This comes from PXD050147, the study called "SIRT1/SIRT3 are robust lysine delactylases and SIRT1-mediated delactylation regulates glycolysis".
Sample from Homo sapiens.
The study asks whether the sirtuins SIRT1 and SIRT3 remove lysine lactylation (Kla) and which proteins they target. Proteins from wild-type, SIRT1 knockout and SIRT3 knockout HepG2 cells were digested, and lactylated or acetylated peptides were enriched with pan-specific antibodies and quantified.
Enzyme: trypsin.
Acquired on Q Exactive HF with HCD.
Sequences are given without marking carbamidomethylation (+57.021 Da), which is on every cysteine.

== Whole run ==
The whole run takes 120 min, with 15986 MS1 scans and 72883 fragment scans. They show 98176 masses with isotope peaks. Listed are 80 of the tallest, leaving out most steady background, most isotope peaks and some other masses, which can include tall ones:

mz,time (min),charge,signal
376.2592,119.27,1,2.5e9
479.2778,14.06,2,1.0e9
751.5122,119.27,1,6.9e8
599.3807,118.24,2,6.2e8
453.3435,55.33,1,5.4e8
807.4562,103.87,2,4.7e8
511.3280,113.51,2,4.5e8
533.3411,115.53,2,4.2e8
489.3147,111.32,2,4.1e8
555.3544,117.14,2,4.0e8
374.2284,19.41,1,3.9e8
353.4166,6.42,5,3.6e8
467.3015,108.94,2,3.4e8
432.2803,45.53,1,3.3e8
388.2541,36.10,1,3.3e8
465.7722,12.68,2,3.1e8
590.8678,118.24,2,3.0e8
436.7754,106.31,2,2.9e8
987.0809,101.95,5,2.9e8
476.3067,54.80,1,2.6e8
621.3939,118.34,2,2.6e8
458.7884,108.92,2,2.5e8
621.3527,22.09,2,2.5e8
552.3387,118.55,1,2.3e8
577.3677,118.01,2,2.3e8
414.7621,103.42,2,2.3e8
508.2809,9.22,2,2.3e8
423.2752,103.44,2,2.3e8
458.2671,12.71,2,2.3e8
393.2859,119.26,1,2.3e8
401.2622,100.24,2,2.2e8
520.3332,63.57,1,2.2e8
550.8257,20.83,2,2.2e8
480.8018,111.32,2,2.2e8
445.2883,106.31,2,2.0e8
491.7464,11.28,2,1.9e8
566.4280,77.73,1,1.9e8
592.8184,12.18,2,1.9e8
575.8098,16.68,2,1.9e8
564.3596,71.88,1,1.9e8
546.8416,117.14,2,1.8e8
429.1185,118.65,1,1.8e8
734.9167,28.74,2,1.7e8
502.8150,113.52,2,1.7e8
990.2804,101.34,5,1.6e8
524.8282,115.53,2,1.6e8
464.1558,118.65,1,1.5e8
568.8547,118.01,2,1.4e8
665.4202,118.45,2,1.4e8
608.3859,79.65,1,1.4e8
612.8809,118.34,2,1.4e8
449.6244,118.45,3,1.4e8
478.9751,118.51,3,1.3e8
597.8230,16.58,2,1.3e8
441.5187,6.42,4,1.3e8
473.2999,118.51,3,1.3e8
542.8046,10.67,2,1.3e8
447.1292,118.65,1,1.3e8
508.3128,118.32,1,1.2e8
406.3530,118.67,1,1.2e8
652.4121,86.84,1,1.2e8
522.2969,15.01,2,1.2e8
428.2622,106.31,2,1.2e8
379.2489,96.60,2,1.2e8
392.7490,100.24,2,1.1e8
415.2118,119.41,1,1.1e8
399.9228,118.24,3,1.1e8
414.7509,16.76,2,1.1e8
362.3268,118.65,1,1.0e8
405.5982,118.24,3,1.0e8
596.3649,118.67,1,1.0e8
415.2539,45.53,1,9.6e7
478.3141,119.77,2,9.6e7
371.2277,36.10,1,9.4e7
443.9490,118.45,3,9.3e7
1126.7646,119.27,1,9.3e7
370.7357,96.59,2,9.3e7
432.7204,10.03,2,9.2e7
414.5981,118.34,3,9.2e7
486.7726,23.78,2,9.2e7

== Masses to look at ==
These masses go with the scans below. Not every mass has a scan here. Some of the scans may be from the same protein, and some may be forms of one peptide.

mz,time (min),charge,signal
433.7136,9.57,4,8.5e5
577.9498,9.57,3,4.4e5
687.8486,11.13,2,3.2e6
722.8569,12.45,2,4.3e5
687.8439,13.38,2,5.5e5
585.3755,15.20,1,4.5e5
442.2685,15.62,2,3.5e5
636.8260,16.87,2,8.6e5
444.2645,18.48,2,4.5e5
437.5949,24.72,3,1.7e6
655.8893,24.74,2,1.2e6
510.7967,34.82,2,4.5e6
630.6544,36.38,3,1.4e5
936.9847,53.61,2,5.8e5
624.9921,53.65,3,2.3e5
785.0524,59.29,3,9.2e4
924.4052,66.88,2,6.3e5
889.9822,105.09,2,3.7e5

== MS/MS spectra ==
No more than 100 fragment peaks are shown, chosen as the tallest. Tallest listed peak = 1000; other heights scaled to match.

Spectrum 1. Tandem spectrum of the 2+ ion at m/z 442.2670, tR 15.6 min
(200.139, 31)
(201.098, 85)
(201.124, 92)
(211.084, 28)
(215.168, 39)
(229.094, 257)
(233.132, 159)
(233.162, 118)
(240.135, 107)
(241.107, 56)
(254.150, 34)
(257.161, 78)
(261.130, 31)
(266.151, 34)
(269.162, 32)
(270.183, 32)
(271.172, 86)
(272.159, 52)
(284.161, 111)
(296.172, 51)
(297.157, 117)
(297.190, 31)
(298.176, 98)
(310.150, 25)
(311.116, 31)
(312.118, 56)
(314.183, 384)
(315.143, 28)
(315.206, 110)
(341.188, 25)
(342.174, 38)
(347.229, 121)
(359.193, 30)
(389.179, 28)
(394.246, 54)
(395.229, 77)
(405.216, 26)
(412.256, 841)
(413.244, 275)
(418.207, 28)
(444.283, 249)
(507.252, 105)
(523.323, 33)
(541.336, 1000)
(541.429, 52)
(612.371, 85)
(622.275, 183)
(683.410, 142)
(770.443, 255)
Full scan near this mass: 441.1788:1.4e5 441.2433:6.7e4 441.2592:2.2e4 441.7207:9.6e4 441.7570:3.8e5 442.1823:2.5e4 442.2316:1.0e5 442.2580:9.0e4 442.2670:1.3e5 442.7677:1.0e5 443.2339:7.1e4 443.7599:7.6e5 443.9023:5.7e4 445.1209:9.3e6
Interpretation: LSAK[+72.0211]PPAK (prob. 75%)
Fragment ions: 315.206 -> y3+; 412.256 -> y4+; 612.371 -> y5+; 683.410 -> y6+; 770.443 -> y7+; 201.124 -> b2+; 272.159 -> b3+; 200.139 -> y2-H2O+; 298.176 -> y3-NH3+; 394.246 -> y4-H2O+; 395.229 -> y4-NH3+; 254.150 -> b3-H2O+; 266.151 -> internal-PPA; 359.193 -> internal-SAK[+72.0211]

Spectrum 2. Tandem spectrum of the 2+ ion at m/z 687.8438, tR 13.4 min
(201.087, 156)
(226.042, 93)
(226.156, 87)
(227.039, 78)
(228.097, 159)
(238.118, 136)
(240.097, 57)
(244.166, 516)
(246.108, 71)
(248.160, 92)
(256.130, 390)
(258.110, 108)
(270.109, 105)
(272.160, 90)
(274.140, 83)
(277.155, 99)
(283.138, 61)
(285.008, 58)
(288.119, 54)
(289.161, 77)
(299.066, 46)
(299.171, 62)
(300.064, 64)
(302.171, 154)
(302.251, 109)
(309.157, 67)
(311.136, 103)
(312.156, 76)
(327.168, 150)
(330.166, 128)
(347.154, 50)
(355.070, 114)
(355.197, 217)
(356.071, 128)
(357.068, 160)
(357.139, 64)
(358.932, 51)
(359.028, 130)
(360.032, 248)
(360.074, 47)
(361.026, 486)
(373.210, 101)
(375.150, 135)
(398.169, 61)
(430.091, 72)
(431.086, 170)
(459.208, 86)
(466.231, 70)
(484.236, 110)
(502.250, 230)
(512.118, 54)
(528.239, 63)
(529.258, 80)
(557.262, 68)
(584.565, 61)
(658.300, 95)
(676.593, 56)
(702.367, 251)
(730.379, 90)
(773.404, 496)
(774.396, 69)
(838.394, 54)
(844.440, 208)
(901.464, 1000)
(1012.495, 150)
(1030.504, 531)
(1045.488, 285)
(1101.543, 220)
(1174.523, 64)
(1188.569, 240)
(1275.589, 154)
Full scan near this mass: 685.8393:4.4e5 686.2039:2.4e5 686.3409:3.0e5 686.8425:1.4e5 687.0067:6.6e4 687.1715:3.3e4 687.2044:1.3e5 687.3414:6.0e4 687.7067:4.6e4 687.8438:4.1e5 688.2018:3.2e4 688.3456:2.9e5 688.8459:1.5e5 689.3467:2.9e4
Interpretation: VSSAEGAAK[+72.0211]EEPK (prob. 75%)
Fragment ions: 244.166 -> y2+; 373.210 -> y3+; 502.250 -> y4+; 702.367 -> y5+; 773.404 -> y6+; 844.440 -> y7+; 901.464 -> y8+; 1030.504 -> y9+; 1101.543 -> y10+; 1188.569 -> y11+; 274.140 -> b3+; 226.156 -> y2-H2O+; 355.197 -> y3-H2O+; 484.236 -> y4-H2O+; 1012.495 -> y9-H2O+; 256.130 -> b3-H2O+; 327.168 -> b4-H2O+; 557.262 -> b11-H2O++; 201.087 -> internal-AE; 228.097 -> internal-SSA-H2O; 240.097 -> internal-AEG-H2O; 246.108 -> internal-SSA; 258.110 -> internal-AEG; 270.109 -> internal-SAE-H2O; 272.160 -> internal-AK[+72.0211]; 288.119 -> internal-SAE; 302.171 -> internal-K[+72.0211]E-CO; 312.156 -> internal-K[+72.0211]E-H2O; 330.166 -> internal-K[+72.0211]E; 375.150 -> internal-SSAE; 459.208 -> internal-K[+72.0211]EE

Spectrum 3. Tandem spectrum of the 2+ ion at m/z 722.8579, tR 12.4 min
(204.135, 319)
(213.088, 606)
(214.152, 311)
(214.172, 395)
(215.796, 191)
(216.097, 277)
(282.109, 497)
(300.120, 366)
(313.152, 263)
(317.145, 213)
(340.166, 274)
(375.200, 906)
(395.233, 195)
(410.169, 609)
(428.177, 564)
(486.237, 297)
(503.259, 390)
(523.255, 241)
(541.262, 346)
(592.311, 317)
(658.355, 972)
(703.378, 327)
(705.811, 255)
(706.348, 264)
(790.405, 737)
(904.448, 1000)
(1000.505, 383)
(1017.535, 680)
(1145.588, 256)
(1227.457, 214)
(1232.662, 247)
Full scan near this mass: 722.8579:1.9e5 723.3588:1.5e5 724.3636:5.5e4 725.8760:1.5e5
Interpretation: DPSQLNSK[+72.0211]QGNGK (prob. 90%)
Fragment ions: 204.135 -> y2+; 375.200 -> y4+; 503.259 -> y5+; 703.378 -> y6+; 790.405 -> y7+; 904.448 -> y8+; 1017.535 -> y9+; 1145.588 -> y10+; 213.088 -> b2+; 300.120 -> b3+; 428.177 -> b4+; 541.262 -> b5+; 486.237 -> y5-NH3+; 1000.505 -> y9-NH3+; 282.109 -> b3-H2O+; 410.169 -> b4-H2O+; 523.255 -> b5-H2O+; 216.097 -> internal-SQ; 313.152 -> internal-PSQ

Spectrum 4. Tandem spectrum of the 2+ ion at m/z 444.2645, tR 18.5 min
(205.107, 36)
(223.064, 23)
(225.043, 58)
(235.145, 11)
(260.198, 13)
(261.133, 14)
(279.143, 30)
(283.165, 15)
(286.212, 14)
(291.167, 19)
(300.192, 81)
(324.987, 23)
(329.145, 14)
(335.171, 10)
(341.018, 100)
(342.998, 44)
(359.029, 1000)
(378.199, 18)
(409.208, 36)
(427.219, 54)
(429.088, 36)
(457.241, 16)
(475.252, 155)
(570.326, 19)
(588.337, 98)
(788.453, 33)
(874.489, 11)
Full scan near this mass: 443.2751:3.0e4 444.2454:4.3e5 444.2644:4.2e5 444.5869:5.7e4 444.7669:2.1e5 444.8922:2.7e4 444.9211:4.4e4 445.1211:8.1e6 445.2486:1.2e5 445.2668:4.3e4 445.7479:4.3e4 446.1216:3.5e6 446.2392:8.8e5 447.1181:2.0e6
Interpretation: VK[+72.0211]LPSGSK (prob. 75%)
Fragment ions: 291.167 -> y3+; 378.199 -> y4+; 475.252 -> y5+; 588.337 -> y6+; 788.453 -> y7+; 300.192 -> b2+; 457.241 -> y5-H2O+; 570.326 -> y6-H2O+; 283.165 -> b2-NH3+; 329.145 -> internal-PSGS

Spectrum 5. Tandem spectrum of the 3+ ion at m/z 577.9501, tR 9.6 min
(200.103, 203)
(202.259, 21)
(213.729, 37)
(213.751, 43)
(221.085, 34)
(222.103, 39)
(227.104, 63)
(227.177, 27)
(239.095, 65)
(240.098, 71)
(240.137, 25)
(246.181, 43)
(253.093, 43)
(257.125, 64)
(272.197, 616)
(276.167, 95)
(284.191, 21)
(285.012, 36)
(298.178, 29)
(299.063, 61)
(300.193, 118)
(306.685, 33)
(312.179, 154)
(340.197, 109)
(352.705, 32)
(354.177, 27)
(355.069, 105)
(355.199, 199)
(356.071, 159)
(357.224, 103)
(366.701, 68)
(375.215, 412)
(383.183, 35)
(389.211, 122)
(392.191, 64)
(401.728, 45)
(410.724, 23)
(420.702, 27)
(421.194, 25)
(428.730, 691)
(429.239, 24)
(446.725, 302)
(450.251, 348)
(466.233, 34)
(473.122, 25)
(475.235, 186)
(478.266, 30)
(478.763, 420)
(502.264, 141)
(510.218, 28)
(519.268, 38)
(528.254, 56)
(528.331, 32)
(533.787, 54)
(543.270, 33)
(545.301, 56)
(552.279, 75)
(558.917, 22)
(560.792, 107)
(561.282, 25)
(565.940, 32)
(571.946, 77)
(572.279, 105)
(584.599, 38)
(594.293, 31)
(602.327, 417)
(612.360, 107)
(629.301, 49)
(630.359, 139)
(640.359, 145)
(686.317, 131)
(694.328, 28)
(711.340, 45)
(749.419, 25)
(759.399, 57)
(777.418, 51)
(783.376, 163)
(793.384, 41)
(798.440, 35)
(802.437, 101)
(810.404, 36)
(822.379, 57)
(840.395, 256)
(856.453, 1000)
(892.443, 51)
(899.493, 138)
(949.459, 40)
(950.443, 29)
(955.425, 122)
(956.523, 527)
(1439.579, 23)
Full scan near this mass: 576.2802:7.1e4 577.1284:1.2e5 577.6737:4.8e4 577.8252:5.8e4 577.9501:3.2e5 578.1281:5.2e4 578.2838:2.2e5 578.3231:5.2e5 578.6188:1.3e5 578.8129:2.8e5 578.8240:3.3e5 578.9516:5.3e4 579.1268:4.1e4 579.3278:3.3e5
Interpretation: K[+72.0211]RPWHDGPGTSEHR (prob. 90%)
Fragment ions: 312.179 -> y2+; 528.254 -> y4+; 629.301 -> y5+; 686.317 -> y6+; 783.376 -> y7+; 392.191 -> y7++; 840.395 -> y8+; 420.702 -> y8++; 955.425 -> y9+; 357.224 -> b2+; 640.359 -> b4+; 777.418 -> b5+; 389.211 -> b5++; 892.443 -> b6+; 446.725 -> b6++; 949.459 -> b7+; 475.235 -> b7++; 552.279 -> b9++; 383.183 -> y7-H2O++; 822.379 -> y8-H2O+; 340.197 -> b2-NH3+; 759.399 -> b5-H2O+; 466.233 -> b7-H2O++; 543.270 -> b9-H2O++; 612.360 -> a4+; 749.419 -> a5+; 571.946 -> precursor-H2O+++; 572.279 -> precursor-NH3+++

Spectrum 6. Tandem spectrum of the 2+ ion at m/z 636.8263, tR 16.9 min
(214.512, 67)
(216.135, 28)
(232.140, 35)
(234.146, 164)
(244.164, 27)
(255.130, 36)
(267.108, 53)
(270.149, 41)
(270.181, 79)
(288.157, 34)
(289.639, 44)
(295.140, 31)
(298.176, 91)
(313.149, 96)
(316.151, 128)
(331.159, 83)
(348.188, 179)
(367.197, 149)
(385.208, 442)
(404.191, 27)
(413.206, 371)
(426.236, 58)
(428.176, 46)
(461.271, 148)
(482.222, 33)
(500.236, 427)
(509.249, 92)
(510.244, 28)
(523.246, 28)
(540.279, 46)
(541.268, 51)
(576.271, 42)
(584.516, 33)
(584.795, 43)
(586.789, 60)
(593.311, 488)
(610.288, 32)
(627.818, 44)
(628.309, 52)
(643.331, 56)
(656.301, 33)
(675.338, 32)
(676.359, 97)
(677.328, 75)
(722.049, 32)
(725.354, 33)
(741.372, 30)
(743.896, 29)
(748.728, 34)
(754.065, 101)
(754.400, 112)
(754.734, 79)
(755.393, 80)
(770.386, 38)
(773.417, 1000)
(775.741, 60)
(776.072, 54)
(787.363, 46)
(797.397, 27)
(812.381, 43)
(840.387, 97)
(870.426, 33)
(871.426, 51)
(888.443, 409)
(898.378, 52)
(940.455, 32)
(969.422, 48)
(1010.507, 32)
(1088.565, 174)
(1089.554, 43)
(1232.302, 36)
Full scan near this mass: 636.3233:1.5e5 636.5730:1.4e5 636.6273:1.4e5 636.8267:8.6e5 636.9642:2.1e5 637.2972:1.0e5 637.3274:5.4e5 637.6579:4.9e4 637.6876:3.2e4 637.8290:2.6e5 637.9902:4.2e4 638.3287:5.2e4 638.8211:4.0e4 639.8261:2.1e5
Interpretation: SPK[+72.0211]DPSQLNSK (prob. 90%)
Fragment ions: 234.146 -> y2+; 348.188 -> y3+; 461.271 -> y4+; 676.359 -> y6+; 773.417 -> y7+; 888.443 -> y8+; 1088.565 -> y9+; 593.311 -> y10++; 385.208 -> b3+; 500.236 -> b4+; 812.381 -> b7+; 216.135 -> y2-H2O+; 331.159 -> y3-NH3+; 870.426 -> y8-H2O+; 584.795 -> y10-NH3++; 367.197 -> b3-H2O+; 482.222 -> b4-H2O+; 627.818 -> precursor-H2O++; 628.309 -> precursor-NH3++; 270.181 -> internal-PK[+72.0211]-CO; 288.157 -> internal-K[+72.0211]D-CO; 295.140 -> internal-PSQ-H2O; 298.176 -> internal-PK[+72.0211]; 313.149 -> internal-PSQ; 316.151 -> internal-K[+72.0211]D; 413.206 -> internal-PK[+72.0211]D; 426.236 -> internal-PSQL; 428.176 -> internal-DPSQ; 540.279 -> internal-PSQLN

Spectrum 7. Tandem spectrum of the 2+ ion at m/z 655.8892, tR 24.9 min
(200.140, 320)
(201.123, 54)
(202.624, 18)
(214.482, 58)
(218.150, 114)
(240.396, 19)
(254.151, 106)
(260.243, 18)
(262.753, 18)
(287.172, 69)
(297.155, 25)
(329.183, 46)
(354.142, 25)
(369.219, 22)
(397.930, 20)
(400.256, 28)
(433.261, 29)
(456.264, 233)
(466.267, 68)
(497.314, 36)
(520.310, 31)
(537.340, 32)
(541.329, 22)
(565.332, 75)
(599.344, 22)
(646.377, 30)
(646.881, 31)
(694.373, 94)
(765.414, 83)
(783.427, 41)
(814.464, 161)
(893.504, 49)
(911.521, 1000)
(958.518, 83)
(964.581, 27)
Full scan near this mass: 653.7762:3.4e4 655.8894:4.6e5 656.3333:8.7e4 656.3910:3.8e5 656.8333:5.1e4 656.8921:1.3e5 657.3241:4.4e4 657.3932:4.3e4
Interpretation: LSAKPPAK[+72.0211]VEAK (prob. 90%)
Fragment ions: 218.150 -> y2+; 646.377 -> y5+; 814.464 -> y7+; 911.521 -> y8+; 456.264 -> y8++; 520.310 -> y9++; 599.344 -> y11++; 201.123 -> b2+; 400.256 -> b4+; 433.261 -> b8++; 964.581 -> b9+; 200.140 -> y2-H2O+; 329.183 -> y3-H2O+; 893.504 -> y8-H2O+; 254.151 -> b3-H2O+; 646.881 -> precursor-H2O++; 287.172 -> internal-SAK; 466.267 -> internal-PPAK[+72.0211]; 565.332 -> internal-PPAK[+72.0211]V; 694.373 -> internal-PPAK[+72.0211]VE

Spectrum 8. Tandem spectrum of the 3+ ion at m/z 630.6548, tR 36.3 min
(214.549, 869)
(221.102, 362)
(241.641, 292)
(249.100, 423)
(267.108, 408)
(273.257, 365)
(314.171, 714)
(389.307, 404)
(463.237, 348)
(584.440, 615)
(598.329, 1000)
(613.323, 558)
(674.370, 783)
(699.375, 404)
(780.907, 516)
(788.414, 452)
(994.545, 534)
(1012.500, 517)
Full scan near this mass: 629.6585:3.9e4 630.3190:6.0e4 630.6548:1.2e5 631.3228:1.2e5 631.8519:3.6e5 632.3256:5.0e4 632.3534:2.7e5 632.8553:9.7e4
Interpretation: ASGNYATVISHNPETK[+72.0211]K as its M+1 isotope (prob. 40%)
Fragment ions: 674.370 -> y5+; 788.414 -> y6+; 463.237 -> y7++; 1012.500 -> y8+

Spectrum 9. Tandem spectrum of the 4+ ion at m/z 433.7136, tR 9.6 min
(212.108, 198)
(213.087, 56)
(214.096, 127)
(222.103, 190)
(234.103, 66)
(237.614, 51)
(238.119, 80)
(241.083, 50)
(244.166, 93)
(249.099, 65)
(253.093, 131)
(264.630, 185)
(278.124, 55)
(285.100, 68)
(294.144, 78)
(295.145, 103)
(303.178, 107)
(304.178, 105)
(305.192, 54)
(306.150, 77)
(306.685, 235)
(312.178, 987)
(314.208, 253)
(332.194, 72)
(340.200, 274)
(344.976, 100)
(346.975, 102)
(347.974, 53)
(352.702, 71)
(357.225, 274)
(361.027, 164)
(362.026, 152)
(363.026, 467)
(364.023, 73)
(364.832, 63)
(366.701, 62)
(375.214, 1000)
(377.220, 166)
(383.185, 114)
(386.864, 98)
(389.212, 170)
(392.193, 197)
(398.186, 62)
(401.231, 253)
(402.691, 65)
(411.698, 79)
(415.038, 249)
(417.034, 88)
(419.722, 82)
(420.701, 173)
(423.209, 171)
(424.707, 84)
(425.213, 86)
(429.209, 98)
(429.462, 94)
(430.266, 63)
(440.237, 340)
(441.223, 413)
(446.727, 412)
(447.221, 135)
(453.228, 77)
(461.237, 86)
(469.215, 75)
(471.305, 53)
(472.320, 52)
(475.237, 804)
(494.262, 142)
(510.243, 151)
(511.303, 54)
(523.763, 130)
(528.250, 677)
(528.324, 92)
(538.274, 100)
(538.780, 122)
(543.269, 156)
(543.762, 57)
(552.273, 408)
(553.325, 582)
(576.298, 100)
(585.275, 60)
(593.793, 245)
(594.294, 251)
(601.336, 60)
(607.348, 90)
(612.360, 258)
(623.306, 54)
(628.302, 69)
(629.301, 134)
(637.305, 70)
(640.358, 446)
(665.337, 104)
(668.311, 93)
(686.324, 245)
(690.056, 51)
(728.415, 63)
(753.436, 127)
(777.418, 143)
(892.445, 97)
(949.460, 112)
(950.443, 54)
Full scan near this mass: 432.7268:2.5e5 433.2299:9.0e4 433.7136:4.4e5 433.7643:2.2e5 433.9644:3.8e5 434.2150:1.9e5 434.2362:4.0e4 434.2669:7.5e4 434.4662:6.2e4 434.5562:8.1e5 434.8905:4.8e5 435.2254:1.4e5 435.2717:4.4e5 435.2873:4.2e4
The same neutral mass as scan 5, in a different charge state and at about the same time. Recurring here: scan 5's b7++, b9++, y2+, y4+, y5+, y6+, y7++ and y8++.
Interpretation: K[+72.0211]RPWHDGPGTSEHR (prob. 90%)
Fragment ions: 312.178 -> y2+; 441.223 -> y3+; 528.250 -> y4+; 264.630 -> y4++; 629.301 -> y5+; 686.324 -> y6+; 392.193 -> y7++; 420.701 -> y8++; 364.832 -> y10+++; 357.225 -> b2+; 640.358 -> b4+; 777.418 -> b5+; 389.212 -> b5++; 892.445 -> b6+; 446.727 -> b6++; 949.460 -> b7+; 475.237 -> b7++; 523.763 -> b8++; 552.273 -> b9++; 423.209 -> y3-H2O+; 212.108 -> y3-H2O++; 510.243 -> y4-H2O+; 306.150 -> y5-H2O++; 668.311 -> y6-H2O+; 383.185 -> y7-H2O++; 411.698 -> y8-H2O++; 469.215 -> y9-H2O++; 340.200 -> b2-NH3+; 543.269 -> b9-H2O++; 543.762 -> b9-NH3++; 593.793 -> b10-H2O++; 637.305 -> b11-H2O++; 612.360 -> a4+; 429.209 -> precursor-H2O++++; 429.462 -> precursor-NH3++++; 253.093 -> internal-HD; 594.294 -> b10-H2O++ M+1

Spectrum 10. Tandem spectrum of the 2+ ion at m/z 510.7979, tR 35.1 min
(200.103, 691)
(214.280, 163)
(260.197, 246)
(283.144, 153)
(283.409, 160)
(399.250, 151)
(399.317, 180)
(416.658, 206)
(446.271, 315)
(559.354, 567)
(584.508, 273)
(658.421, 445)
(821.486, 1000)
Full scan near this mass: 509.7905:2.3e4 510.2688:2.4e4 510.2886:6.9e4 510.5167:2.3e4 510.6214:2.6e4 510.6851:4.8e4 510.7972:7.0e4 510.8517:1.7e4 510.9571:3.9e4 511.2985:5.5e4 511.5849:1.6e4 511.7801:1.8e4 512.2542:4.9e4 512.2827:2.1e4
Interpretation: AQYVLAK[+72.0211]R (prob. 90%)
Fragment ions: 446.271 -> y3+; 559.354 -> y4+; 658.421 -> y5+; 821.486 -> y6+; 200.103 -> b2+

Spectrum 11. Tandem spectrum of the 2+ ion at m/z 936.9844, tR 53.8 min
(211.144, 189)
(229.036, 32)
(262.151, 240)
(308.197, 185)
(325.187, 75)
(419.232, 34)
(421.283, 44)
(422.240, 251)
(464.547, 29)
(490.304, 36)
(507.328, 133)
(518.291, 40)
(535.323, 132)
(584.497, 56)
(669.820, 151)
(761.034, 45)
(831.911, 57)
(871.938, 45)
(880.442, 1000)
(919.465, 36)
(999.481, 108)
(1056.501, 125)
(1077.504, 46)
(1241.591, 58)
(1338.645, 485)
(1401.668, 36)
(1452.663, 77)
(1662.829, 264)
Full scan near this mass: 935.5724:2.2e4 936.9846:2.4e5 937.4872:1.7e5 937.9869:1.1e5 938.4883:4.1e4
Interpretation: IPPLNPGQGPGPNK[+72.0211]GDSR (prob. 85%)
Fragment ions: 262.151 -> y2+; 999.481 -> y9+; 1056.501 -> y10+; 1241.591 -> y12+; 1338.645 -> y13+; 669.820 -> y13++; 1452.663 -> y14+; 1662.829 -> y16+; 831.911 -> y16++; 880.442 -> y17++; 211.144 -> b2+; 308.197 -> b3+; 421.283 -> b4+; 535.323 -> b5+; 871.938 -> y17-NH3++; 518.291 -> b5-NH3+; 507.328 -> a5+; 325.187 -> internal-PLN; 422.240 -> internal-PPLN

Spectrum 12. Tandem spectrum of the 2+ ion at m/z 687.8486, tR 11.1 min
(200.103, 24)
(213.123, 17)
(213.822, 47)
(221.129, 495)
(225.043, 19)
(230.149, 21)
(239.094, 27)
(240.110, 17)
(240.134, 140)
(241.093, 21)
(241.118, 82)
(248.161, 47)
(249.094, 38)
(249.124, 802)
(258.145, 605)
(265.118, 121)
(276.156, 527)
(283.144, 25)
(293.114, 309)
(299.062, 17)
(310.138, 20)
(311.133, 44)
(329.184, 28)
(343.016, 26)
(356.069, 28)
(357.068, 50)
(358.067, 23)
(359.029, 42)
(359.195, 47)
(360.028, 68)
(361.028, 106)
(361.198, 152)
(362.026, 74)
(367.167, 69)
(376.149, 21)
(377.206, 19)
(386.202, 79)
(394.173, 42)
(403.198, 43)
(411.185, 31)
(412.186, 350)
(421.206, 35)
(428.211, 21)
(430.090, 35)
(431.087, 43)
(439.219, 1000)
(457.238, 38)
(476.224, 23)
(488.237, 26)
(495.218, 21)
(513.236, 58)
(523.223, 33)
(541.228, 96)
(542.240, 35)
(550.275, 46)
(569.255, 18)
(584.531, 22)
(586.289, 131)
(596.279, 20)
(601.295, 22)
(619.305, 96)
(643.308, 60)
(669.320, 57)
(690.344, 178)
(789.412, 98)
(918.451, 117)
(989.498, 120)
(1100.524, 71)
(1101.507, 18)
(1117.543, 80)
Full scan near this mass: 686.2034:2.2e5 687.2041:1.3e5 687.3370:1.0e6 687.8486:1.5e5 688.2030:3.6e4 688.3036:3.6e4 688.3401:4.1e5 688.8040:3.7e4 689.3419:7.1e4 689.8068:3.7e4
Interpretation: GK[+72.0211]QAEVANQETK (prob. 75%)
Fragment ions: 248.161 -> y2+; 377.206 -> y3+; 619.305 -> y5+; 690.344 -> y6+; 789.412 -> y7+; 918.451 -> y8+; 989.498 -> y9+; 1117.543 -> y10+; 258.145 -> b2+; 386.202 -> b3+; 457.238 -> b4+; 586.289 -> b5+; 359.195 -> y3-H2O+; 488.237 -> y4-NH3+; 601.295 -> y5-H2O+; 1100.524 -> y10-NH3+; 550.275 -> y10-H2O++; 240.134 -> b2-H2O+; 241.118 -> b2-NH3+; 569.255 -> b5-NH3+; 230.149 -> a2+

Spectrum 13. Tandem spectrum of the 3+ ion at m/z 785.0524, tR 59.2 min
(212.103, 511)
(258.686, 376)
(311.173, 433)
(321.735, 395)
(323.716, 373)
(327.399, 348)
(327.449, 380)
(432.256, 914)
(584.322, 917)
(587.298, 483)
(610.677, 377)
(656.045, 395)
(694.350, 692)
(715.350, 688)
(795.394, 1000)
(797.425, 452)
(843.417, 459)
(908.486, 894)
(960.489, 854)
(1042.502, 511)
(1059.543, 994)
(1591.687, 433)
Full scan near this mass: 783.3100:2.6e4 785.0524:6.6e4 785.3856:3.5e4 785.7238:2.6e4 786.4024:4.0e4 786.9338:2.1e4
Interpretation: RPDFAQQQAM[+15.9949]QQLTFDGK[+72.0211]R (prob. 40%)
Fragment ions: 432.256 -> y3+; 694.350 -> y5+; 795.394 -> y6+; 908.486 -> y7+; 587.298 -> b5+; 715.350 -> b6+; 843.417 -> b7+; 1042.502 -> b9+

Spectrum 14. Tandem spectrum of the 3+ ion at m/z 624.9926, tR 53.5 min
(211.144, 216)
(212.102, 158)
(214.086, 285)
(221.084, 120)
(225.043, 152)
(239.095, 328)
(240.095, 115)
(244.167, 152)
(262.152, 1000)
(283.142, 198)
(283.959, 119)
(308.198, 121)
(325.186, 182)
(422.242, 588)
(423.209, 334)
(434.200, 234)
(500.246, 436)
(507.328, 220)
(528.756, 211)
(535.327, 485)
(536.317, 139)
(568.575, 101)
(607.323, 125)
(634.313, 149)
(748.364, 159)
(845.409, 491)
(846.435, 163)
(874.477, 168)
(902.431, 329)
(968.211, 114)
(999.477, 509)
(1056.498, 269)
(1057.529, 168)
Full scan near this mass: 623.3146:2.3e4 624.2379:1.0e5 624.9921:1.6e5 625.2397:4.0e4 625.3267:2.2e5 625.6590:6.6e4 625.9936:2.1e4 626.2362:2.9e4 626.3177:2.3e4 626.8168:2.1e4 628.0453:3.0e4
Same neutral mass as scan 11, in a different charge state and at about the same time. Shared peaks include that scan's b2+, b3+, b5+, y2+, y9+ and y10+.
Interpretation: IPPLNPGQGPGPNK[+72.0211]GDSR (prob. 90%)
Fragment ions: 262.152 -> y2+; 434.200 -> y4+; 634.313 -> y5+; 748.364 -> y6+; 845.409 -> y7+; 423.209 -> y7++; 902.431 -> y8+; 999.477 -> y9+; 500.246 -> y9++; 1056.498 -> y10+; 528.756 -> y10++; 211.144 -> b2+; 308.198 -> b3+; 535.327 -> b5+; 874.477 -> b9+; 507.328 -> a5+; 212.102 -> internal-NP; 283.142 -> internal-PGQ; 325.186 -> internal-PLN; 422.242 -> internal-PPLN; 607.323 -> internal-PLNPGQ

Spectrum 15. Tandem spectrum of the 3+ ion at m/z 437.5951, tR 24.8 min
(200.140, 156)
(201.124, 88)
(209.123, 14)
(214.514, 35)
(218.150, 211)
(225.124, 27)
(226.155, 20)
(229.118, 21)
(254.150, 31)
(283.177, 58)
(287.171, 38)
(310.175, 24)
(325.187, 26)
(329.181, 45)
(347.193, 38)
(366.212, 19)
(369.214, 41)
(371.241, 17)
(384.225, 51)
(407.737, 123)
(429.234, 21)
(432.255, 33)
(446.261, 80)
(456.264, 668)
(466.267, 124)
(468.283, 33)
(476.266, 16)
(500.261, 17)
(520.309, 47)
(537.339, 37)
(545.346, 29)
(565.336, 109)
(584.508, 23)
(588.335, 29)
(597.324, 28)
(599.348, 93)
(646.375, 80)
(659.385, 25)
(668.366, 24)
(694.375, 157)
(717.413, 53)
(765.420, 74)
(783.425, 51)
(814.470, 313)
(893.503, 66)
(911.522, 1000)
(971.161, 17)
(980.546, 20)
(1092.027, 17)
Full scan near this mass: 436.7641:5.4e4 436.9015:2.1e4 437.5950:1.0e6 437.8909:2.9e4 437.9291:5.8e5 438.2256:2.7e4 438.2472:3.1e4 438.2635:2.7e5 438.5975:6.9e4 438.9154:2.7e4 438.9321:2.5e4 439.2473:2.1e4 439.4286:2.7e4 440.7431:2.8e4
The same neutral mass as scan 7, at another charge and at about the same time. The peaks in common include that scan's b2+, y2+, y5+, y7+, y8+, y8++, y9++ and y11++.
Interpretation: LSAKPPAK[+72.0211]VEAK (prob. 90%)
Fragment ions: 218.150 -> y2+; 347.193 -> y3+; 446.261 -> y4+; 646.375 -> y5+; 717.413 -> y6+; 814.470 -> y7+; 407.737 -> y7++; 911.522 -> y8+; 456.264 -> y8++; 520.309 -> y9++; 599.348 -> y11++; 201.124 -> b2+; 200.140 -> y2-H2O+; 329.181 -> y3-H2O+; 429.234 -> y4-NH3+; 893.503 -> y8-H2O+; 254.150 -> b3-H2O+; 226.155 -> internal-KP; 229.118 -> internal-VE; 287.171 -> internal-SAK; 369.214 -> internal-PAK[+72.0211]; 384.225 -> internal-SAKP; 466.267 -> internal-PPAK[+72.0211]; 468.283 -> internal-PAK[+72.0211]V; 565.336 -> internal-PPAK[+72.0211]V; 597.324 -> internal-PAK[+72.0211]VE; 668.366 -> internal-PAK[+72.0211]VEA; 694.375 -> internal-PPAK[+72.0211]VE

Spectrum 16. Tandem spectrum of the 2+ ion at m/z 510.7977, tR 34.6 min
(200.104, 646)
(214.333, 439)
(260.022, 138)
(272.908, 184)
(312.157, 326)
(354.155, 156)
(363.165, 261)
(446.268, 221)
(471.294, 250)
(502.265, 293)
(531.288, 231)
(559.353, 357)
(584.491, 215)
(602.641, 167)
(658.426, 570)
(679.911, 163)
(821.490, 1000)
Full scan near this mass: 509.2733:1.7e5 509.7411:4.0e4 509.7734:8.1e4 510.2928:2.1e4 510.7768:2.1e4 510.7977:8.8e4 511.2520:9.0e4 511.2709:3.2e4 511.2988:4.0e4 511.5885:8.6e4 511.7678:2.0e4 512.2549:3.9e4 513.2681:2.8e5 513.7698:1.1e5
Same precursor as scan 10. Shared peaks include that scan's b2+, y3+, y4+, y5+ and y6+.
Interpretation: AQYVLAK[+72.0211]R (prob. 90%)
Fragment ions: 446.268 -> y3+; 559.353 -> y4+; 658.426 -> y5+; 821.490 -> y6+; 200.104 -> b2+; 363.165 -> b3+

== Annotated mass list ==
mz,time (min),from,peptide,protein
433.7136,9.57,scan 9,K[+72.0211]RPWHDGPGTSEHR,WDR33
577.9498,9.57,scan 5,K[+72.0211]RPWHDGPGTSEHR,WDR33
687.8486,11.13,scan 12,GK[+72.0211]QAEVANQETK (uncertain),"HMGN1, if the peptide is right"
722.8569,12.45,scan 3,DPSQLNSK[+72.0211]QGNGK,THUMPD1
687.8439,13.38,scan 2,VSSAEGAAK[+72.0211]EEPK (uncertain),"HMGN1, if the peptide is right"
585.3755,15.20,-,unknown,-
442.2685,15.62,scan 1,LSAK[+72.0211]PPAK (uncertain),"HMGN1, if the peptide is right"
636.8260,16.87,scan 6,SPK[+72.0211]DPSQLNSK,THUMPD1
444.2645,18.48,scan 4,VK[+72.0211]LPSGSK (uncertain),"RPL8, if the peptide is right"
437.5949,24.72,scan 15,LSAKPPAK[+72.0211]VEAK,HMGN1
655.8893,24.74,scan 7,LSAKPPAK[+72.0211]VEAK,HMGN1
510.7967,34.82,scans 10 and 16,AQYVLAK[+72.0211]R,THUMPD1
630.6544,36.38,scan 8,ASGNYATVISHNPETK[+72.0211]K as its M+1 isotope (only a guess),"RPL8, if the peptide is right"
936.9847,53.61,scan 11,IPPLNPGQGPGPNK[+72.0211]GDSR,WDR33
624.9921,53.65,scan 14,IPPLNPGQGPGPNK[+72.0211]GDSR,WDR33
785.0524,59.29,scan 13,RPDFAQQQAM[+15.9949]QQLTFDGK[+72.0211]R (only a guess),"WDR33, if the peptide is right"
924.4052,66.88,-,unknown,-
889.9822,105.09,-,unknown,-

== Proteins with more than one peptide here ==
- Scans 3, 6, 10 and 16: 3 peptides of THUMP domain-containing protein 1 (THUMPD1, Q9NXG2). These scans cover residues 20-27 and 270-285 of its 353 residues.
- Scans 5, 9, 11 and 14: 2 peptides of pre-mRNA 3' end processing protein WDR33 (WDR33, Q9C0J8). These scans cover residues 943-960 and 1232-1245 of its 1336 residues. Scan 13 may belong here too.